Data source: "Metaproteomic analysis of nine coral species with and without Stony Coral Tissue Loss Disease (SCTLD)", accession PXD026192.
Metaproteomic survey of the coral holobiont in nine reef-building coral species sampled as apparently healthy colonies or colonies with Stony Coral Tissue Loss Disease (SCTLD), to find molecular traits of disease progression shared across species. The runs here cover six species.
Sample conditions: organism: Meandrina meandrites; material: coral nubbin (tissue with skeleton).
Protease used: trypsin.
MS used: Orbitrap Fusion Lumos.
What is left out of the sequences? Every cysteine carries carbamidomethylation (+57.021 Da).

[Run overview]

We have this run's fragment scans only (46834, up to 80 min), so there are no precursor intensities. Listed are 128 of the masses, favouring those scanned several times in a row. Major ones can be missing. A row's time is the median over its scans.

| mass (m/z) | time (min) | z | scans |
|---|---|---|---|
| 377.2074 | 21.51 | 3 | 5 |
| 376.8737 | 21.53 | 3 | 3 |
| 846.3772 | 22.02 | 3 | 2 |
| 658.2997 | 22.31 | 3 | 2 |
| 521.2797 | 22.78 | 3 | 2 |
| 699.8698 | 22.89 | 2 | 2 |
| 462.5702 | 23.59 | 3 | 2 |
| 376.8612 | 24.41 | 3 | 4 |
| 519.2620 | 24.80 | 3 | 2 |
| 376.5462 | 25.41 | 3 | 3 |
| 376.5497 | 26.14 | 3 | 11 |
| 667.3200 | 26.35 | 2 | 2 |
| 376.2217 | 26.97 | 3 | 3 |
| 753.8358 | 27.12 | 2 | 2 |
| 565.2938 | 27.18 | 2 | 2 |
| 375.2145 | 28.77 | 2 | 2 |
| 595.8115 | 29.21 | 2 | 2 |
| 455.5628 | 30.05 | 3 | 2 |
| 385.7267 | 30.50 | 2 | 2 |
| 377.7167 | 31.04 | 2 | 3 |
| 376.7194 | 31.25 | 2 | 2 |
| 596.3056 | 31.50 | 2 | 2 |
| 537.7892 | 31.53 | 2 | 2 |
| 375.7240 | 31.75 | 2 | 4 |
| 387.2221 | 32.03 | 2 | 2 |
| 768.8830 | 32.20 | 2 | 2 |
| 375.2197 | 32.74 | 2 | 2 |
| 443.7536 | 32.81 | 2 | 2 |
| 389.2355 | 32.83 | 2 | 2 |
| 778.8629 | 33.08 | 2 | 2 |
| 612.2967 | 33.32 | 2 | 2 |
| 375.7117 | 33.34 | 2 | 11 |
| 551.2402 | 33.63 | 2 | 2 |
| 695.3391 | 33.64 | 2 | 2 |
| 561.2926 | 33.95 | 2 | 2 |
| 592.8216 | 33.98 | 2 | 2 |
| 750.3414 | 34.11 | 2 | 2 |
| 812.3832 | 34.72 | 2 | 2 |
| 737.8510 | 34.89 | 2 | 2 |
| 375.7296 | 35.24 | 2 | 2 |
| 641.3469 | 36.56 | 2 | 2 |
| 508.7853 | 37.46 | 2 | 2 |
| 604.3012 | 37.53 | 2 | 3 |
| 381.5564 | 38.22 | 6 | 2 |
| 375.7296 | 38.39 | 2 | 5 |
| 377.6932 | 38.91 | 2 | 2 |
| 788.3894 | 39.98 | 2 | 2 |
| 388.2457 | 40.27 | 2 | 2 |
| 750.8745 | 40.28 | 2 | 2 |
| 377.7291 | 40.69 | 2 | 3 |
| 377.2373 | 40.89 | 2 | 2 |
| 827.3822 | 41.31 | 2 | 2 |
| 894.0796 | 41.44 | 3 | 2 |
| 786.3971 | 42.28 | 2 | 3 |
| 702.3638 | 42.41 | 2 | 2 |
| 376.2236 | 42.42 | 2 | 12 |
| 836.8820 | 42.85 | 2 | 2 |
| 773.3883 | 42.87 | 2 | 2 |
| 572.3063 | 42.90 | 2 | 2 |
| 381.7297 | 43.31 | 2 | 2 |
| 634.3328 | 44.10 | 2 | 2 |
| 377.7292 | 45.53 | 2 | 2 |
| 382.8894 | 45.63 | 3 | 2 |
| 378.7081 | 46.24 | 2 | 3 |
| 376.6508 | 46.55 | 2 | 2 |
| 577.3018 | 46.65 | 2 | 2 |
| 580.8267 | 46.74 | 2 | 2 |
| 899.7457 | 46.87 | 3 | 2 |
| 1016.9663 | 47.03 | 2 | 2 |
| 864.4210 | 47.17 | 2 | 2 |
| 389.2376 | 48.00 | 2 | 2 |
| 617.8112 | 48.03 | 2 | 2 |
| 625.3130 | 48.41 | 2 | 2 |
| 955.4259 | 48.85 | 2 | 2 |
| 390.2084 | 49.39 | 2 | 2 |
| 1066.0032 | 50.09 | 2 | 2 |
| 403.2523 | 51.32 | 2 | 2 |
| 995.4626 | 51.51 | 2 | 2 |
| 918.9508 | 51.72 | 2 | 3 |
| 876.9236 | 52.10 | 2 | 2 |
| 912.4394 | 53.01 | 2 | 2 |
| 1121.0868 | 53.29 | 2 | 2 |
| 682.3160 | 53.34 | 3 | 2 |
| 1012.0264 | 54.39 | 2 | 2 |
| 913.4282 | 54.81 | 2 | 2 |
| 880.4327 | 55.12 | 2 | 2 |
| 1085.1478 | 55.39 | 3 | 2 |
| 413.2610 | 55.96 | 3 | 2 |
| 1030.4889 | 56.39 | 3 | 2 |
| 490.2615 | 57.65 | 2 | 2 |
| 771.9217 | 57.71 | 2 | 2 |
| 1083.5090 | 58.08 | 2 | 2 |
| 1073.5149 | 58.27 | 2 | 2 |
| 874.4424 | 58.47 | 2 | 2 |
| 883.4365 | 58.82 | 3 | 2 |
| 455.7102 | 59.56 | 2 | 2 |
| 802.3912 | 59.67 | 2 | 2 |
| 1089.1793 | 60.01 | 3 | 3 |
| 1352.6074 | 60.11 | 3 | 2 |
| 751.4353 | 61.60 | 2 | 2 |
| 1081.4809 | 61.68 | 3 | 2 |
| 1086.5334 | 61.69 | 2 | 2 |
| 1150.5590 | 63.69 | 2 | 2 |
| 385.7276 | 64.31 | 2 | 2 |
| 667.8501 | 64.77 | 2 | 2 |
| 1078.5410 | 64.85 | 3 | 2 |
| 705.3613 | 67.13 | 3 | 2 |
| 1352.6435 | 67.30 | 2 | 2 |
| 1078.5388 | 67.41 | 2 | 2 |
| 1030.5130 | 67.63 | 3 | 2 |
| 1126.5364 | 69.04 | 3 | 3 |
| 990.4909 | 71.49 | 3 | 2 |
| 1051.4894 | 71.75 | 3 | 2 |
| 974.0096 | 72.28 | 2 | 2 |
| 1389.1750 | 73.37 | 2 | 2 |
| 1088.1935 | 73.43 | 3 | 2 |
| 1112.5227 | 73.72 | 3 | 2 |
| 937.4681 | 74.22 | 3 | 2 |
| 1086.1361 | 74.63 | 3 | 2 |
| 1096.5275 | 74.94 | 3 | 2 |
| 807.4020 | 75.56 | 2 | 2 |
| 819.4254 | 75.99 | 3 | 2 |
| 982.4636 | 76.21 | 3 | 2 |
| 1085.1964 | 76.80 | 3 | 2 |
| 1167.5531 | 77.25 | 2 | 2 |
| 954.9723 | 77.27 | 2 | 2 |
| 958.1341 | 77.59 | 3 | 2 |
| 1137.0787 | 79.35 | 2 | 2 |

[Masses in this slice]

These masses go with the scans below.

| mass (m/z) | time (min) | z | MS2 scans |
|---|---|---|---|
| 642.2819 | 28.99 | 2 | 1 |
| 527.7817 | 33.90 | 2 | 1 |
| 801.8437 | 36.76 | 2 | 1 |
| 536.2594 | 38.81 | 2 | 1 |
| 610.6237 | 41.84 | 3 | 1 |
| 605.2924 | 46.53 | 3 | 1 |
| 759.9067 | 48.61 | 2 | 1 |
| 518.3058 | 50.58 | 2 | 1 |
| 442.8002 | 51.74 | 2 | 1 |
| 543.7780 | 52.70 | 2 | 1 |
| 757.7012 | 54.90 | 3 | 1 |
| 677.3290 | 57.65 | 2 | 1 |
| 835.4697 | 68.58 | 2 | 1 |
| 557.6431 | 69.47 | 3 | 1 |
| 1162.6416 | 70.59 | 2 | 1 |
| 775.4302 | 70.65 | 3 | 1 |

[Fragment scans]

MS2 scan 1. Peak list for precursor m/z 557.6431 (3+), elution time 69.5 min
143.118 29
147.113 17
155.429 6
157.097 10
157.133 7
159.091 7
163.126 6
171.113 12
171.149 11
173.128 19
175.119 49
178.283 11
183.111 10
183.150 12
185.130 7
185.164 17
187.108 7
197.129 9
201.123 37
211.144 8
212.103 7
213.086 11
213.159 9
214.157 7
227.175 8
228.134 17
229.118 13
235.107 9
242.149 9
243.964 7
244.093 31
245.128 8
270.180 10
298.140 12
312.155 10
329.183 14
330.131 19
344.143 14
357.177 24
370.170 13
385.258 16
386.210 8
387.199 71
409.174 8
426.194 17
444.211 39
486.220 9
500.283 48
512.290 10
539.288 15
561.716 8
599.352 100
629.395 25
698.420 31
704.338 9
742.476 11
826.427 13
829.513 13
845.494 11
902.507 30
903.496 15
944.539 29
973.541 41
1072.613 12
Labelled peaks:
m/z 175.119: y1
m/z 387.199: y3
m/z 500.283: y4
m/z 599.352: y5
m/z 698.420: y6
m/z 845.494: y7
m/z 902.507: y8
m/z 973.541: y9
m/z 1072.613: y10
m/z 157.097: b2
m/z 270.180: b3
m/z 826.427: b9
m/z 370.170: y3-NH3
m/z 228.134: int(VAG)
m/z 330.131: int(DDV)
m/z 344.143: int(IDD)
Peptide matches:
1. GVIDDVVAGFVVLPN[+0.9840]R	98%

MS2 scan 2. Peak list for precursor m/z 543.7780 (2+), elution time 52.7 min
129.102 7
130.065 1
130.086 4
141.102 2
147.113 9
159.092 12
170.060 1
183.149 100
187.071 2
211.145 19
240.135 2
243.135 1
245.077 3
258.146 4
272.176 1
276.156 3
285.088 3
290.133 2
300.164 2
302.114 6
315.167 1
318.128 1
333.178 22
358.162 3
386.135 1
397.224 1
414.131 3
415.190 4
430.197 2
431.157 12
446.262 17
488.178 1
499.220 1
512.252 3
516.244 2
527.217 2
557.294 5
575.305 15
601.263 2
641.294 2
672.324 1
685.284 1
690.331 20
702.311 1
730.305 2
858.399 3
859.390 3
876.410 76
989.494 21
Labelled peaks:
m/z 147.113: y1
m/z 276.156: y2
m/z 333.178: y3
m/z 446.262: y4
m/z 575.305: y5
m/z 690.331: y6
m/z 876.410: y7
m/z 989.494: y8
m/z 211.145: b2
m/z 397.224: b3
m/z 512.252: b4
m/z 641.294: b5
m/z 129.102: y1-H2O
m/z 130.086: y1-NH3
m/z 258.146: y2-H2O
m/z 315.167: y3-H2O
m/z 557.294: y5-H2O
m/z 672.324: y6-H2O
m/z 858.399: y7-H2O
m/z 859.390: y7-NH3
m/z 430.197: y7-NH3 2+
m/z 183.149: a2
m/z 187.071: int(GE)
m/z 243.135: int(EL)
m/z 245.077: int(DE)
m/z 302.114: int(WD)
m/z 358.162: int(DEL)
m/z 431.157: int(WDE)
m/z 159.092: immonium W
Peptide matches:
1. PIWDELGEK	99%

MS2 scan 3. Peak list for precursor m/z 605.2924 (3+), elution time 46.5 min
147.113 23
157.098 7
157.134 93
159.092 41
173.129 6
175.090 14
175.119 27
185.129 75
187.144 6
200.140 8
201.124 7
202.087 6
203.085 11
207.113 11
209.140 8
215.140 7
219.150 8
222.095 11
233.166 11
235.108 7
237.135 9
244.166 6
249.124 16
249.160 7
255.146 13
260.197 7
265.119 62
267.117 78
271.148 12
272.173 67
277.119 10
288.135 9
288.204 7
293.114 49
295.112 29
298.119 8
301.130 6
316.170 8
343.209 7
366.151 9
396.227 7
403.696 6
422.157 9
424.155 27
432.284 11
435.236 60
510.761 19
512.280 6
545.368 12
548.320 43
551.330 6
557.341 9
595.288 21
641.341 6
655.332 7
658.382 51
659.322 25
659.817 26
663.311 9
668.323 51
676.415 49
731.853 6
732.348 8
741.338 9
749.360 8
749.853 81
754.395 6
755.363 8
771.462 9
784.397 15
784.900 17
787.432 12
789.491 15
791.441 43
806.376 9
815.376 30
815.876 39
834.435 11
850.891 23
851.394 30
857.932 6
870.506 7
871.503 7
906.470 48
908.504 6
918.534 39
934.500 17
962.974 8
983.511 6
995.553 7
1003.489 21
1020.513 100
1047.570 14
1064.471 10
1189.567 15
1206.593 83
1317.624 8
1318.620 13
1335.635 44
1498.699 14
Labelled peaks:
m/z 175.119: y1
m/z 272.173: y2
m/z 435.236: y3
m/z 548.320: y4
m/z 676.415: y5
m/z 791.441: y6
m/z 396.227: y6 2+
m/z 906.470: y7
m/z 1020.513: y8
m/z 510.761: y8 2+
m/z 1206.593: y9
m/z 1335.635: y10
m/z 668.323: y10 2+
m/z 1498.699: y11
m/z 749.853: y11 2+
m/z 815.376: y12 2+
m/z 850.891: y13 2+
m/z 185.129: b2
m/z 316.170: b3
m/z 255.146: y2-NH3
m/z 1003.489: y8-NH3
m/z 1189.567: y9-NH3
m/z 595.288: y9-NH3 2+
m/z 1317.624: y10-H2O
m/z 1318.620: y10-NH3
m/z 659.322: y10-H2O 2+
m/z 741.338: y11-NH3 2+
m/z 806.376: y12-H2O 2+
m/z 157.134: a2
m/z 175.090: int(AM-CO)
m/z 203.085: int(AM)
m/z 265.119: int(YE-CO)
m/z 267.117: int(MY-CO)
m/z 293.114: int(YE)
m/z 295.112: int(MY)
m/z 301.130: int(WN)
m/z 366.151: int(AMY)
m/z 424.155: int(MYE)
m/z 159.092: immonium W
m/z 815.876: y12 2+ iso1
m/z 851.394: y13 2+ iso1
Peptide matches:
1. LAMYEWNDDKLYPR	99%

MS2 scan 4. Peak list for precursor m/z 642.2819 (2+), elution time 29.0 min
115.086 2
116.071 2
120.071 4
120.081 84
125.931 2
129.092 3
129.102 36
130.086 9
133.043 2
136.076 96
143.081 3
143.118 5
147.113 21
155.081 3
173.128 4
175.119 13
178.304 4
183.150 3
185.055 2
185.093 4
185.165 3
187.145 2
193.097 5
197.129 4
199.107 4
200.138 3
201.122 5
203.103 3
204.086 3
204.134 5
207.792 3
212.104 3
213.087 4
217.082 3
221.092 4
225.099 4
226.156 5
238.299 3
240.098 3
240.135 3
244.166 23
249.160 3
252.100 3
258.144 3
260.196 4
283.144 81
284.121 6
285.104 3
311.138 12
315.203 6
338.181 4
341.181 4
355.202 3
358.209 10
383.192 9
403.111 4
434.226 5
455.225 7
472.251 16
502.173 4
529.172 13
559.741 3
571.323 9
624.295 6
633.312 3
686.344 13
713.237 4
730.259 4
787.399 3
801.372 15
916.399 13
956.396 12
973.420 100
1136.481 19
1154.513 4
Labelled peaks:
m/z 147.113: y1
m/z 244.166: y2
m/z 358.209: y3
m/z 472.251: y4
m/z 571.323: y5
m/z 686.344: y6
m/z 801.372: y7
m/z 916.399: y8
m/z 973.420: y9
m/z 1136.481: y10
m/z 311.138: b2
m/z 713.237: b6
m/z 129.102: y1-H2O
m/z 130.086: y1-NH3
m/z 226.156: y2-H2O
m/z 341.181: y3-NH3
m/z 455.225: y4-NH3
m/z 956.396: y9-NH3
m/z 559.741: y10-H2O 2+
m/z 283.144: a2
m/z 193.097: int(YG-CO)
m/z 212.104: int(NP)
m/z 221.092: int(YG)
m/z 403.111: int(GDDD)
m/z 120.081: immonium F
m/z 136.076: immonium Y
Peptide matches:
1. FYGDDDVNNPK	99%

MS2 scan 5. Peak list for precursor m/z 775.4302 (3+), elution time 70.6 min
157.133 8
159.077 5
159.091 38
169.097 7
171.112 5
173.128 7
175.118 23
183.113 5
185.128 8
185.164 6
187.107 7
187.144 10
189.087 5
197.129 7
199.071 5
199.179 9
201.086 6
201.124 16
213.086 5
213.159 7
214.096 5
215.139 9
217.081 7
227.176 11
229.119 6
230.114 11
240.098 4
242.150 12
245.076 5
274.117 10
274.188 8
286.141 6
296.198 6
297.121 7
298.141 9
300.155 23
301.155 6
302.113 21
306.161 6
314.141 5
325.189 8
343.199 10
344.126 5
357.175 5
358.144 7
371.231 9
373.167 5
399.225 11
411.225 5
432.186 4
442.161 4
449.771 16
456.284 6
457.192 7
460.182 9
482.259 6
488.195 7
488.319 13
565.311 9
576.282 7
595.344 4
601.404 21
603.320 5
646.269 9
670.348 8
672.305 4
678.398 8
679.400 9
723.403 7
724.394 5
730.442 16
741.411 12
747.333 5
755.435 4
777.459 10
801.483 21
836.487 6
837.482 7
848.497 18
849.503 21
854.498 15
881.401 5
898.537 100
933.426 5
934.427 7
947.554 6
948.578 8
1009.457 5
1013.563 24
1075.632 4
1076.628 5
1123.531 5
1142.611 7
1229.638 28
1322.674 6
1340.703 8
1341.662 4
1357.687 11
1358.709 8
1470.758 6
Labelled peaks:
m/z 175.118: y1
m/z 274.188: y2
m/z 488.319: y4
m/z 601.404: y5
m/z 730.442: y6
m/z 801.483: y7
m/z 898.537: y8
m/z 449.771: y8 2+
m/z 1013.563: y9
m/z 1142.611: y10
m/z 1229.638: y11
m/z 1357.687: y12
m/z 185.128: b2
m/z 300.155: b3
m/z 399.225: b4
m/z 741.411: b7
m/z 854.498: b8
m/z 670.348: y12-H2O 2+
m/z 595.344: b6-H2O
m/z 723.403: b7-H2O
m/z 724.394: b7-NH3
m/z 836.487: b8-H2O
m/z 157.133: a2
m/z 371.231: a4
m/z 169.097: int(PA)
m/z 185.164: int(VL-CO)
m/z 187.144: int(LT-CO)
m/z 189.087: int(SE-CO)
m/z 197.129: int(LT-H2O)
m/z 199.071: int(SE-H2O)
m/z 199.179: int(LL-CO)
m/z 201.086: int(AE)
m/z 213.086: int(DP)
m/z 213.159: int(VL)
m/z 215.139: int(LT)
m/z 217.081: int(SE)
m/z 227.176: int(LL)
m/z 230.114: int(TQ)
m/z 242.150: int(QL)
m/z 245.076: int(ED)
m/z 286.141: int(ADV)
m/z 298.141: int(PAE)
m/z 325.189: int(LTQ-H2O)
m/z 343.199: int(LTQ)
m/z 411.225: int(PAEL)
m/z 456.284: int(LTQL)
Peptide matches:
1. IADVLTQLLQSEDPAELTIVR	99%
Probably mixed in: QGQYVPMEIAEQVAVIYAGVR/3 at m/z 774.41, with y5 565.311, y7 777.459, y8 848.497, y10 1075.632

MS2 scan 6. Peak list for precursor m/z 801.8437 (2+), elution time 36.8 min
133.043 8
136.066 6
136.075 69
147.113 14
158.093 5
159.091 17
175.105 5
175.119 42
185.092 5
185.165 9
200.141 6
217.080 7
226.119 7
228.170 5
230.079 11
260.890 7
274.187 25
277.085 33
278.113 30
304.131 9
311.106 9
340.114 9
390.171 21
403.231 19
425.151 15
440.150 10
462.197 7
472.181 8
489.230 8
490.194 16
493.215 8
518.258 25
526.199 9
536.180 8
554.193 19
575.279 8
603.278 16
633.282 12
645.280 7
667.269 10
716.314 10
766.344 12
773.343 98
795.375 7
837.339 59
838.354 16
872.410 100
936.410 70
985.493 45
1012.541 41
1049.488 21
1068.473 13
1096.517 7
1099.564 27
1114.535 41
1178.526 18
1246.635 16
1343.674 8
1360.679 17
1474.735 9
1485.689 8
Labelled peaks: -
Peptide matches: no confident match

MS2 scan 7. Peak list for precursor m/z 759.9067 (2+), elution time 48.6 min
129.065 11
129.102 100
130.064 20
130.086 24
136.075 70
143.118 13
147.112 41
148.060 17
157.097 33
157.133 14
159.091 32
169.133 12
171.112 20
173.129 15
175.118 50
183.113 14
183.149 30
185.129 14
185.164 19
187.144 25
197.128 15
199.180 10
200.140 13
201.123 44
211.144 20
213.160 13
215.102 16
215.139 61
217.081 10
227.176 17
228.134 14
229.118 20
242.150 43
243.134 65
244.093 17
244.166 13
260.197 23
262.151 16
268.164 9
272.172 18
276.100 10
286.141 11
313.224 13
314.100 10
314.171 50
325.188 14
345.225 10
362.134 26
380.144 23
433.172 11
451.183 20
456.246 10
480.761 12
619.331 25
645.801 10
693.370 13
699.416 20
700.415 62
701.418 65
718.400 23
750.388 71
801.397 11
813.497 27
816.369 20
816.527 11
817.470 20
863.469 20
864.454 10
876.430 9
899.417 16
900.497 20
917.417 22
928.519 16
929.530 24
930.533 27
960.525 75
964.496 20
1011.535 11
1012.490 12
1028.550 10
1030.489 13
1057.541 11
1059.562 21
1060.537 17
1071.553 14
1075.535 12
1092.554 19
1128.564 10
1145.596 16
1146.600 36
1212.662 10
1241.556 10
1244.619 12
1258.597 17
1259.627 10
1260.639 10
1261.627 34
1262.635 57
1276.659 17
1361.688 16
Labelled peaks:
m/z 147.112: y1
m/z 260.197: y2
m/z 619.331: y5
m/z 718.400: y6
m/z 817.470: y7
m/z 964.496: y8
m/z 1092.554: y9
m/z 1276.659: y11
m/z 243.134: b2
m/z 314.171: b3
m/z 900.497: b8
m/z 1259.627: b11
m/z 129.102: y1-H2O
m/z 130.086: y1-NH3
m/z 1075.535: y9-NH3
m/z 215.139: a2
m/z 1260.639: b11 iso1
Peptide matches:
1. IEALQM[+15.9949]VVTEEIK	99%

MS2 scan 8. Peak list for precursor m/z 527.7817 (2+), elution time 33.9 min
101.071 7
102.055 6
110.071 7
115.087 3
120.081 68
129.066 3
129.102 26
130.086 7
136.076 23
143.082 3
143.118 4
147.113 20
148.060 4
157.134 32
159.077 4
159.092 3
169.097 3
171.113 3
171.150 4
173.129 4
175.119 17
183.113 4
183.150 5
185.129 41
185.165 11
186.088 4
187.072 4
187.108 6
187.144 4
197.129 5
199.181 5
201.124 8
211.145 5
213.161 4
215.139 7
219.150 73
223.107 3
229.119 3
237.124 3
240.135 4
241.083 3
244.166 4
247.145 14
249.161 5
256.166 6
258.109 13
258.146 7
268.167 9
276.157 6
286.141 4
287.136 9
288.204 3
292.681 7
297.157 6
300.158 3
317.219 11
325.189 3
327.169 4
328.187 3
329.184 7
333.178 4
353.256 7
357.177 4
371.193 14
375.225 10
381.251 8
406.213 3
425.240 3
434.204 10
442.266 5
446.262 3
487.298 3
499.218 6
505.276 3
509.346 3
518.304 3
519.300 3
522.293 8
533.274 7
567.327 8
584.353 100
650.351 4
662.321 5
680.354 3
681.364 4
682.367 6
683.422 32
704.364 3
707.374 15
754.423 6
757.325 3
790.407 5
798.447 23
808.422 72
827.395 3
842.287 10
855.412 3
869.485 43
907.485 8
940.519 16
Labelled peaks:
m/z 147.113: y1
m/z 276.157: y2
m/z 375.225: y3
m/z 522.293: y4
m/z 650.351: y5
m/z 707.374: y6
m/z 808.422: y7
m/z 907.485: y8
m/z 247.145: b2
m/z 533.274: b5
m/z 129.102: y1-H2O
m/z 130.086: y1-NH3
m/z 258.146: y2-H2O
m/z 790.407: y7-H2O
m/z 219.150: a2
m/z 505.276: a5
m/z 287.136: int(TGQ)
m/z 434.204: int(TGQF)
m/z 101.071: immonium Q
m/z 102.055: immonium E
m/z 120.081: immonium F
Peptide matches:
1. FVTGQFVEK	99%

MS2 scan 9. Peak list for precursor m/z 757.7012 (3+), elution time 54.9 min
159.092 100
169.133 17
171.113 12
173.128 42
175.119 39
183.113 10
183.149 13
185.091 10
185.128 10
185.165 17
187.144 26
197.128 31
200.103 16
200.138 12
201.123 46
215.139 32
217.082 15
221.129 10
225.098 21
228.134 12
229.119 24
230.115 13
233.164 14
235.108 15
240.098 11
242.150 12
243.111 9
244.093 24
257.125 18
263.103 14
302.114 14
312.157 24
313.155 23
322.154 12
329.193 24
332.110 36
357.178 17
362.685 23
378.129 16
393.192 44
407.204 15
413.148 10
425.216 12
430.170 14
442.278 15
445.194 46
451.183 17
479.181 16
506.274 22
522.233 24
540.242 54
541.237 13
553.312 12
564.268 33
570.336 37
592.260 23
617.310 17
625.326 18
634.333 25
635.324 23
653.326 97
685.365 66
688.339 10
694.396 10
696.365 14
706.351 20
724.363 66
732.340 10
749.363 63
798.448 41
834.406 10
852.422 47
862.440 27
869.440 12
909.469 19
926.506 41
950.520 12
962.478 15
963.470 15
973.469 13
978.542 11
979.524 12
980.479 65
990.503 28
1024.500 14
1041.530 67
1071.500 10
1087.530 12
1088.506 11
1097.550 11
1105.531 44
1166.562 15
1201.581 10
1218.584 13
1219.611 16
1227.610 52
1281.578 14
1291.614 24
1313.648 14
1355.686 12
Labelled peaks:
m/z 175.119: y1
m/z 322.154: y2
m/z 393.192: y3
m/z 506.274: y4
m/z 634.333: y5
m/z 749.363: y6
m/z 862.440: y7
m/z 990.503: y8
m/z 1105.531: y9
m/z 1291.614: y10
m/z 973.469: y16 2+
m/z 225.098: b2
m/z 425.216: b4
m/z 540.242: b5
m/z 653.326: b6
m/z 724.363: b7
m/z 362.685: b7 2+
m/z 852.422: b8
m/z 980.479: b9
m/z 1166.562: b10
m/z 1281.578: b11
m/z 329.193: y3-CH4SO
m/z 442.278: y4-CH4SO
m/z 570.336: y5-CH4SO
m/z 617.310: y5-NH3
m/z 685.365: y6-CH4SO
m/z 732.340: y6-NH3
m/z 798.448: y7-CH4SO
m/z 926.506: y8-CH4SO
m/z 1041.530: y9-CH4SO
m/z 1087.530: y9-H2O
m/z 1088.506: y9-NH3
m/z 1227.610: y10-CH4SO
m/z 407.204: b4-H2O
m/z 522.233: b5-H2O
m/z 706.351: b7-H2O
m/z 834.406: b8-H2O
m/z 962.478: b9-H2O
m/z 625.326: a6
m/z 696.365: a7
m/z 173.128: int(TV-CO)
m/z 183.113: int(TV-H2O)
m/z 185.128: int(LA)
m/z 200.103: int(AQ)
m/z 201.123: int(TV)
m/z 229.119: int(DL)
m/z 242.150: int(QL)
m/z 244.093: int(DQ)
m/z 257.125: int(QQ)
m/z 302.114: int(WD)
m/z 357.178: int(DQL)
m/z 430.170: int(QWD)
m/z 159.092: immonium W
Peptide matches:
1. HSTVDLAQQWDQLDQLAM[+15.9949]R	99%

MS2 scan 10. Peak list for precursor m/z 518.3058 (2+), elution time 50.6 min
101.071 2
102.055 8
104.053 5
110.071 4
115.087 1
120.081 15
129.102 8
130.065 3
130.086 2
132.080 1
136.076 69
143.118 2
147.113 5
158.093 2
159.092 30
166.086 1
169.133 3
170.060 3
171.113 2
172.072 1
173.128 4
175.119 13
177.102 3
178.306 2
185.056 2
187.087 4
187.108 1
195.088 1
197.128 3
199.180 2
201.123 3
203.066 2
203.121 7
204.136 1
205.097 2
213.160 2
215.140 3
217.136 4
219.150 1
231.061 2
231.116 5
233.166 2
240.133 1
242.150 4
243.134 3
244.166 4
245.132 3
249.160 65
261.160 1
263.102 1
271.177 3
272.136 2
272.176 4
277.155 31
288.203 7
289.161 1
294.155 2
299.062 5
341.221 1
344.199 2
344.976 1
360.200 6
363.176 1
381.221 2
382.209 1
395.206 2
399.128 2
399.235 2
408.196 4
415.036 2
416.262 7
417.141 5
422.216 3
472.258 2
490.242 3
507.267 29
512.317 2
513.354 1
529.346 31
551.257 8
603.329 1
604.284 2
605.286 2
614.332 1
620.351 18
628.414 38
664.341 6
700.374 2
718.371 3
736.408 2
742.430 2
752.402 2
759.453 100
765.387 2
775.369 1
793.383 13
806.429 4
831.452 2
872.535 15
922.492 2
Labelled peaks:
m/z 175.119: y1
m/z 288.203: y2
m/z 416.262: y3
m/z 529.346: y4
m/z 628.414: y5
m/z 759.453: y6
m/z 872.535: y7
m/z 277.155: b2
m/z 408.196: b3
m/z 507.267: b4
m/z 620.351: b5
m/z 158.093: y1-NH3
m/z 271.177: y2-NH3
m/z 399.235: y3-NH3
m/z 512.317: y4-NH3
m/z 742.430: y6-NH3
m/z 249.160: a2
m/z 203.121: int(MV-CO)
m/z 213.160: int(VL)
m/z 217.136: int(LM-CO)
m/z 231.116: int(MV)
m/z 242.150: int(LQ)
m/z 245.132: int(LM)
m/z 341.221: int(VLQ)
m/z 344.199: int(LMV)
m/z 472.258: int(MVLQ)
m/z 101.071: immonium Q
m/z 104.053: immonium M
m/z 136.076: immonium Y
Peptide matches:
1. YLMVLQLR	99%

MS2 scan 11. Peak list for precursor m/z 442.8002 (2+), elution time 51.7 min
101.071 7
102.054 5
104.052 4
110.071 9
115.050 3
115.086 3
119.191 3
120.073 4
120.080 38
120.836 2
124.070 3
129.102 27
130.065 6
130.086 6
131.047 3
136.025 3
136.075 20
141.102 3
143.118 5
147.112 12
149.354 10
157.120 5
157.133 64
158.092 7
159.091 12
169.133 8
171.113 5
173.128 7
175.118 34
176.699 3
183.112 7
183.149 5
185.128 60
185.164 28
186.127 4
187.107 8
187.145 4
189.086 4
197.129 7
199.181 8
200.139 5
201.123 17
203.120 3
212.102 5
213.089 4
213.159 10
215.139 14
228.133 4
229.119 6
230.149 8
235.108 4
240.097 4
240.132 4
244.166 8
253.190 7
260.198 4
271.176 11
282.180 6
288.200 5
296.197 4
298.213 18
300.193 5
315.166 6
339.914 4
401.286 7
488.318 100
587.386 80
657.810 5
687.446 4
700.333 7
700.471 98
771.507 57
Labelled peaks:
m/z 175.118: y1
m/z 288.200: y2
m/z 401.286: y3
m/z 488.318: y4
m/z 587.386: y5
m/z 700.471: y6
m/z 771.507: y7
m/z 185.128: b2
m/z 298.213: b3
m/z 158.092: y1-NH3
m/z 271.176: y2-NH3
m/z 157.133: a2
m/z 173.128: int(SI-CO)
m/z 183.112: int(SI-H2O)
m/z 185.164: int(IV-CO)
m/z 187.107: int(VS)
m/z 201.123: int(SI)
m/z 213.159: int(IV)
m/z 282.180: int(IVS-H2O)
m/z 300.193: int(IVS)
Peptide matches:
1. IAIVSILR	99%

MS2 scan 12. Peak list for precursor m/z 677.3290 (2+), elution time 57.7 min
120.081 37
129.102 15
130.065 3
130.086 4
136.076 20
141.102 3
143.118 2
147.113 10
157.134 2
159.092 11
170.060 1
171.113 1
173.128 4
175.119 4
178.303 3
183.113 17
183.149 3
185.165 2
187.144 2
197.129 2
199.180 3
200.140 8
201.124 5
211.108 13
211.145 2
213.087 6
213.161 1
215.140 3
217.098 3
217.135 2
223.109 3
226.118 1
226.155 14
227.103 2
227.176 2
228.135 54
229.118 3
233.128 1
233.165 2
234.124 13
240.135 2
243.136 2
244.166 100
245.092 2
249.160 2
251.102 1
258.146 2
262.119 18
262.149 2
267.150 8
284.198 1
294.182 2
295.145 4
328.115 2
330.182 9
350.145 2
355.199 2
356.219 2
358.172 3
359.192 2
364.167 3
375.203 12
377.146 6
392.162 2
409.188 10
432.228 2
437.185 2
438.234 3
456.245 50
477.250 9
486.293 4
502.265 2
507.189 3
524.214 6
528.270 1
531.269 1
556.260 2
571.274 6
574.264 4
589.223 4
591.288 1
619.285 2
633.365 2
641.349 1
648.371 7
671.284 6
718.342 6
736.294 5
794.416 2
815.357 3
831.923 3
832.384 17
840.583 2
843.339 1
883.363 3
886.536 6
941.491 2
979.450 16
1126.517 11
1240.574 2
Labelled peaks:
m/z 147.113: y1
m/z 244.166: y2
m/z 359.192: y3
m/z 456.245: y4
m/z 832.384: y7
m/z 979.450: y8
m/z 1126.517: y9
m/z 1240.574: y10
m/z 228.135: b2
m/z 375.203: b3
m/z 129.102: y1-H2O
m/z 130.086: y1-NH3
m/z 226.155: y2-H2O
m/z 438.234: y4-H2O
m/z 815.357: y7-NH3
m/z 211.108: b2-NH3
m/z 358.172: b3-NH3
m/z 619.285: b5-H2O
m/z 200.140: a2
m/z 213.087: int(PD)
m/z 234.124: int(NF-CO)
m/z 262.119: int(NF)
m/z 267.150: int(FF-CO)
m/z 295.145: int(FF)
m/z 377.146: int(DFN)
m/z 409.188: int(NFF)
m/z 524.214: int(NFFD)
m/z 120.081: immonium F
Peptide matches:
1. LNFFDFNPDPK	99%

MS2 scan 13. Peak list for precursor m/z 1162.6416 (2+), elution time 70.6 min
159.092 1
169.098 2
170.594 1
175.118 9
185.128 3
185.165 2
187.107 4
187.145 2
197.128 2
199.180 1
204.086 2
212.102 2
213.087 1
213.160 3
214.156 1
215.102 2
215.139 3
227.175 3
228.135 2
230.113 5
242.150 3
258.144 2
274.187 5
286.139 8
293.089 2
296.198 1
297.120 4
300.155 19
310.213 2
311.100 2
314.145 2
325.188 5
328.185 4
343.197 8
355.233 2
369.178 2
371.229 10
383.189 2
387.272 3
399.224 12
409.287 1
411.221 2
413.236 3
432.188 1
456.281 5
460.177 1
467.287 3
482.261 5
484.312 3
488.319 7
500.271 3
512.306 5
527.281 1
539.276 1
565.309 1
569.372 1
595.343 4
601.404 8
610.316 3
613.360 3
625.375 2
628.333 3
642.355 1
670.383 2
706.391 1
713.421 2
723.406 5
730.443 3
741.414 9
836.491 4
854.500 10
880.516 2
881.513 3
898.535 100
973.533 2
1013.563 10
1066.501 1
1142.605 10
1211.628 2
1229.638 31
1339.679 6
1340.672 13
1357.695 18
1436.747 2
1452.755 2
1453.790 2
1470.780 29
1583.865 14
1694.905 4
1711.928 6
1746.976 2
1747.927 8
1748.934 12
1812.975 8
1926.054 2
Same neutral mass as scan 5, in a different charge state and at about the same time. Recurring here: scan 5's y4, y5, y6, y8, y9, y10, y11 and y12.
Labelled peaks:
m/z 175.118: y1
m/z 274.187: y2
m/z 387.272: y3
m/z 488.319: y4
m/z 601.404: y5
m/z 730.443: y6
m/z 898.535: y8
m/z 1013.563: y9
m/z 1142.605: y10
m/z 1229.638: y11
m/z 1357.695: y12
m/z 1470.780: y13
m/z 1583.865: y14
m/z 1711.928: y15
m/z 1812.975: y16
m/z 1926.054: y17
m/z 185.128: b2
m/z 300.155: b3
m/z 399.224: b4
m/z 512.306: b5
m/z 613.360: b6
m/z 741.414: b7
m/z 854.500: b8
m/z 713.421: y6-NH3
m/z 881.513: y8-NH3
m/z 1211.628: y11-H2O
m/z 1339.679: y12-H2O
m/z 1340.672: y12-NH3
m/z 1694.905: y15-NH3
m/z 595.343: b6-H2O
m/z 723.406: b7-H2O
m/z 836.491: b8-H2O
m/z 371.229: a4
m/z 484.312: a5
m/z 169.098: int(PA)
m/z 185.165: int(VL-CO)
m/z 187.107: int(DV-CO)
m/z 187.145: int(LT-CO)
m/z 197.128: int(LT-H2O)
m/z 199.180: int(LL-CO)
m/z 212.102: int(TQ-H2O)
m/z 213.087: int(DP)
m/z 213.160: int(VL)
m/z 214.156: int(QL-CO)
m/z 215.102: int(DV)
m/z 215.139: int(LT)
m/z 227.175: int(LL)
m/z 230.113: int(TQ)
m/z 242.150: int(QL)
m/z 286.139: int(ADV)
m/z 325.188: int(LTQ-H2O)
m/z 328.185: int(DVL)
m/z 343.197: int(LTQ)
m/z 355.233: int(QLL)
m/z 411.221: int(PAEL)
m/z 456.281: int(LTQL)
Peptide matches:
1. IADVLTQLLQSEDPAELTIVR	99%

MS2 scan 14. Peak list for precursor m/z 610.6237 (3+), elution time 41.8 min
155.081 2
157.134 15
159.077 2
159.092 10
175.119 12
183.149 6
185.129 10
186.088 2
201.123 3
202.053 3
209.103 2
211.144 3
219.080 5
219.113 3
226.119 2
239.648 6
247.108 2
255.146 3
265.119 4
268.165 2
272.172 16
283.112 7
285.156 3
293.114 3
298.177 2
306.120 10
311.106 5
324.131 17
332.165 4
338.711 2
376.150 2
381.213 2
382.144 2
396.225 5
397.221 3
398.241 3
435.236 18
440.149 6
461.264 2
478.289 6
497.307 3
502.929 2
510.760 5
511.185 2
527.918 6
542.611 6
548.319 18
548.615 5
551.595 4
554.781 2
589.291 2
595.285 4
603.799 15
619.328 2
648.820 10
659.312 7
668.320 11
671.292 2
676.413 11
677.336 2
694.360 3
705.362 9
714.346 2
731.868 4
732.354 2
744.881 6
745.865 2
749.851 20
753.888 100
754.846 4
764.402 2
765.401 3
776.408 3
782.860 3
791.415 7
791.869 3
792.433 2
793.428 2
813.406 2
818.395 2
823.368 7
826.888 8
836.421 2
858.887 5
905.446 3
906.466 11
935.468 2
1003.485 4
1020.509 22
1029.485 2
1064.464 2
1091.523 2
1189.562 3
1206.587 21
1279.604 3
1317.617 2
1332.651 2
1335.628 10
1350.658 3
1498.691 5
Compared with scan 3, the neutral mass is about 15.99 Da heavier. Recurring here: that scan's y7, y8, y8 2+, y9, y10, y10 2+, y11 and y11 2+. Moved by the same mass, divided by the ion's charge: that scan's b3 to 332.165, y12 2+ to 823.368, y13 2+ to 858.887.
Labelled peaks:
m/z 175.119: y1
m/z 272.172: y2
m/z 435.236: y3
m/z 548.319: y4
m/z 676.413: y5
m/z 338.711: y5 2+
m/z 396.225: y6 2+
m/z 906.466: y7
m/z 1020.509: y8
m/z 510.760: y8 2+
m/z 1206.587: y9
m/z 603.799: y9 2+
m/z 1335.628: y10
m/z 668.320: y10 2+
m/z 1498.691: y11
m/z 749.851: y11 2+
m/z 823.368: y12 2+
m/z 858.887: y13 2+
m/z 185.129: b2
m/z 332.165: b3
m/z 255.146: y2-NH3
m/z 1003.485: y8-NH3
m/z 1189.562: y9-NH3
m/z 595.285: y9-NH3 2+
m/z 1317.617: y10-H2O
m/z 659.312: y10-H2O 2+
m/z 826.888: y13-CH4SO 2+
m/z 268.165: b3-CH4SO
m/z 157.134: a2
m/z 589.291: precursor-CH4SO 3+
m/z 219.080: int(AM[+15.9949])
m/z 265.119: int(YE-CO)
m/z 283.112: int(M[+15.9949]Y-CO)
m/z 293.114: int(YE)
m/z 311.106: int(M[+15.9949]Y)
m/z 382.144: int(AM[+15.9949]Y)
m/z 440.149: int(M[+15.9949]YE)
m/z 511.185: int(AM[+15.9949]YE)
m/z 159.092: immonium W
Peptide matches:
1. LAM[+15.9949]YEWNDDKLYPR	99%

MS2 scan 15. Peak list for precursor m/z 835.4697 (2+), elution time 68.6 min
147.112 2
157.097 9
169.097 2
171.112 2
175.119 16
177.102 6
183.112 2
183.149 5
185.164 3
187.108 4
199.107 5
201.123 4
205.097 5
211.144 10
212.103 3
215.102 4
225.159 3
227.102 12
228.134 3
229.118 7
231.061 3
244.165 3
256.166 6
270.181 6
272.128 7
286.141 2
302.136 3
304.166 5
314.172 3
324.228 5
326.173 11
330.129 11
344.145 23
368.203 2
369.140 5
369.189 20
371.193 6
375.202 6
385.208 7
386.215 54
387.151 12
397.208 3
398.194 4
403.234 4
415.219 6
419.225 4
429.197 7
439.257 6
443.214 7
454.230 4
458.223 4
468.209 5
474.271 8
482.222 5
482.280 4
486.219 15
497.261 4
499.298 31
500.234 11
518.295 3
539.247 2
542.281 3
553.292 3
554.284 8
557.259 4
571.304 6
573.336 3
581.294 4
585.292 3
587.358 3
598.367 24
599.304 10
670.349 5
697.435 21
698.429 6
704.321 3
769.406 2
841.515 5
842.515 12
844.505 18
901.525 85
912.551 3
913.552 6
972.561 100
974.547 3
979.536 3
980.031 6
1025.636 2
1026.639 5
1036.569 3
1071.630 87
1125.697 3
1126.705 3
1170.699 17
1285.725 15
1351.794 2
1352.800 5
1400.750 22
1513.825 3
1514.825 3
Compared with scan 1, this peptide measures about 0.98 Da lighter. Recurring here: scan 1's b2, b3 and y1. Moved by the same mass: scan 1's y3 to 386.215, y4 to 499.298, y5 to 598.367, y6 to 697.435, y7 to 844.505.
Labelled peaks:
m/z 175.119: y1
m/z 386.215: y3
m/z 499.298: y4
m/z 598.367: y5
m/z 697.435: y6
m/z 844.505: y7
m/z 901.525: y8
m/z 972.561: y9
m/z 1071.630: y10
m/z 1170.699: y11
m/z 1285.725: y12
m/z 1400.750: y13
m/z 1513.825: y14
m/z 157.097: b2
m/z 270.181: b3
m/z 385.208: b4
m/z 500.234: b5
m/z 599.304: b6
m/z 769.406: b8
m/z 368.203: y3-H2O
m/z 369.189: y3-NH3
m/z 482.222: b5-H2O
m/z 581.294: b6-H2O
m/z 571.304: a6
m/z 171.112: int(VA)
m/z 177.102: int(GF-CO)
m/z 183.149: int(LP-CO)
m/z 187.108: int(DV-CO)
m/z 201.123: int(ID-CO)
m/z 205.097: int(GF)
m/z 211.144: int(LP)
m/z 212.103: int(PN)
m/z 215.102: int(DV)
m/z 228.134: int(VAG)
m/z 229.118: int(ID)
m/z 231.061: int(DD)
m/z 304.166: int(GFV)
m/z 314.172: int(DVV)
m/z 330.129: int(DDV)
m/z 344.145: int(IDD)
m/z 375.202: int(VAGF)
m/z 403.234: int(GFVV)
m/z 429.197: int(DDVV)
m/z 443.214: int(VIDD)
m/z 1514.825: y14 iso1
Peptide matches:
1. GVIDDVVAGFVVLPNR	99%

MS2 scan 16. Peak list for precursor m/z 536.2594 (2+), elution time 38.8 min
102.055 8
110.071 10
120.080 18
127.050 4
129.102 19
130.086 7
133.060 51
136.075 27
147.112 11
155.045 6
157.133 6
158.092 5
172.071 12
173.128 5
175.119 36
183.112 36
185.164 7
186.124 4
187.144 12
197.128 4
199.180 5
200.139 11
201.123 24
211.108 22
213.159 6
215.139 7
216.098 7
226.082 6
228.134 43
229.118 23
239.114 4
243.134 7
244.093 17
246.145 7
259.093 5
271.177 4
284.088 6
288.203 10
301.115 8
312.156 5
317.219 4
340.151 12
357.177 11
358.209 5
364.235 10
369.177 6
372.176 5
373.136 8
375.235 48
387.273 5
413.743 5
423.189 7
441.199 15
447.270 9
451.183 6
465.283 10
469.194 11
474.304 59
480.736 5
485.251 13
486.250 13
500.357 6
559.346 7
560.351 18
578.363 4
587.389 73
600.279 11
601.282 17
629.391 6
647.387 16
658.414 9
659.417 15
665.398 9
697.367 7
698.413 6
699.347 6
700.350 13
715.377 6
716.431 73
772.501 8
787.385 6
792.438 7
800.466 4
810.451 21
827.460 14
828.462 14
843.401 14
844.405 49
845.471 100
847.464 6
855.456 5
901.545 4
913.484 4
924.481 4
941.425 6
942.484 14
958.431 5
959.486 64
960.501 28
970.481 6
Labelled peaks:
m/z 175.119: y1
m/z 485.251: y3
m/z 600.279: y4
m/z 699.347: y5
m/z 843.401: y7
m/z 958.431: y8
m/z 229.118: b2
m/z 158.092: y1-NH3
m/z 211.108: b2-H2O
m/z 201.123: a2
m/z 120.080: immonium F
m/z 136.075: immonium Y
Peptide matches:
1. LDGSVDFYR	90%

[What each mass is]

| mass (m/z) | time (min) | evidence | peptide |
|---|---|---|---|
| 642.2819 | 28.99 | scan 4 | FYGDDDVNNPK |
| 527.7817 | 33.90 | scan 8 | FVTGQFVEK |
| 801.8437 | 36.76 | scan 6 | unlabelled |
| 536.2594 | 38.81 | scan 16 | LDGSVDFYR |
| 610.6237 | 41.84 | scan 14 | LAM[+15.9949]YEWNDDKLYPR |
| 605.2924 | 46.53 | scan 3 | LAMYEWNDDKLYPR |
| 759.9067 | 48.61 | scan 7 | IEALQM[+15.9949]VVTEEIK |
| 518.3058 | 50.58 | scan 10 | YLMVLQLR |
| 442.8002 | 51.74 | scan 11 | IAIVSILR |
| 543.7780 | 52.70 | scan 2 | PIWDELGEK |
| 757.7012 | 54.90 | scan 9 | HSTVDLAQQWDQLDQLAM[+15.9949]R |
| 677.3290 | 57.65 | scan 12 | LNFFDFNPDPK |
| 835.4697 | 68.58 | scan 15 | GVIDDVVAGFVVLPNR |
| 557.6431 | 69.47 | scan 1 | GVIDDVVAGFVVLPN[+0.9840]R |
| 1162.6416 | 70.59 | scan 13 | IADVLTQLLQSEDPAELTIVR |
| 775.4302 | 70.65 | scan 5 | IADVLTQLLQSEDPAELTIVR |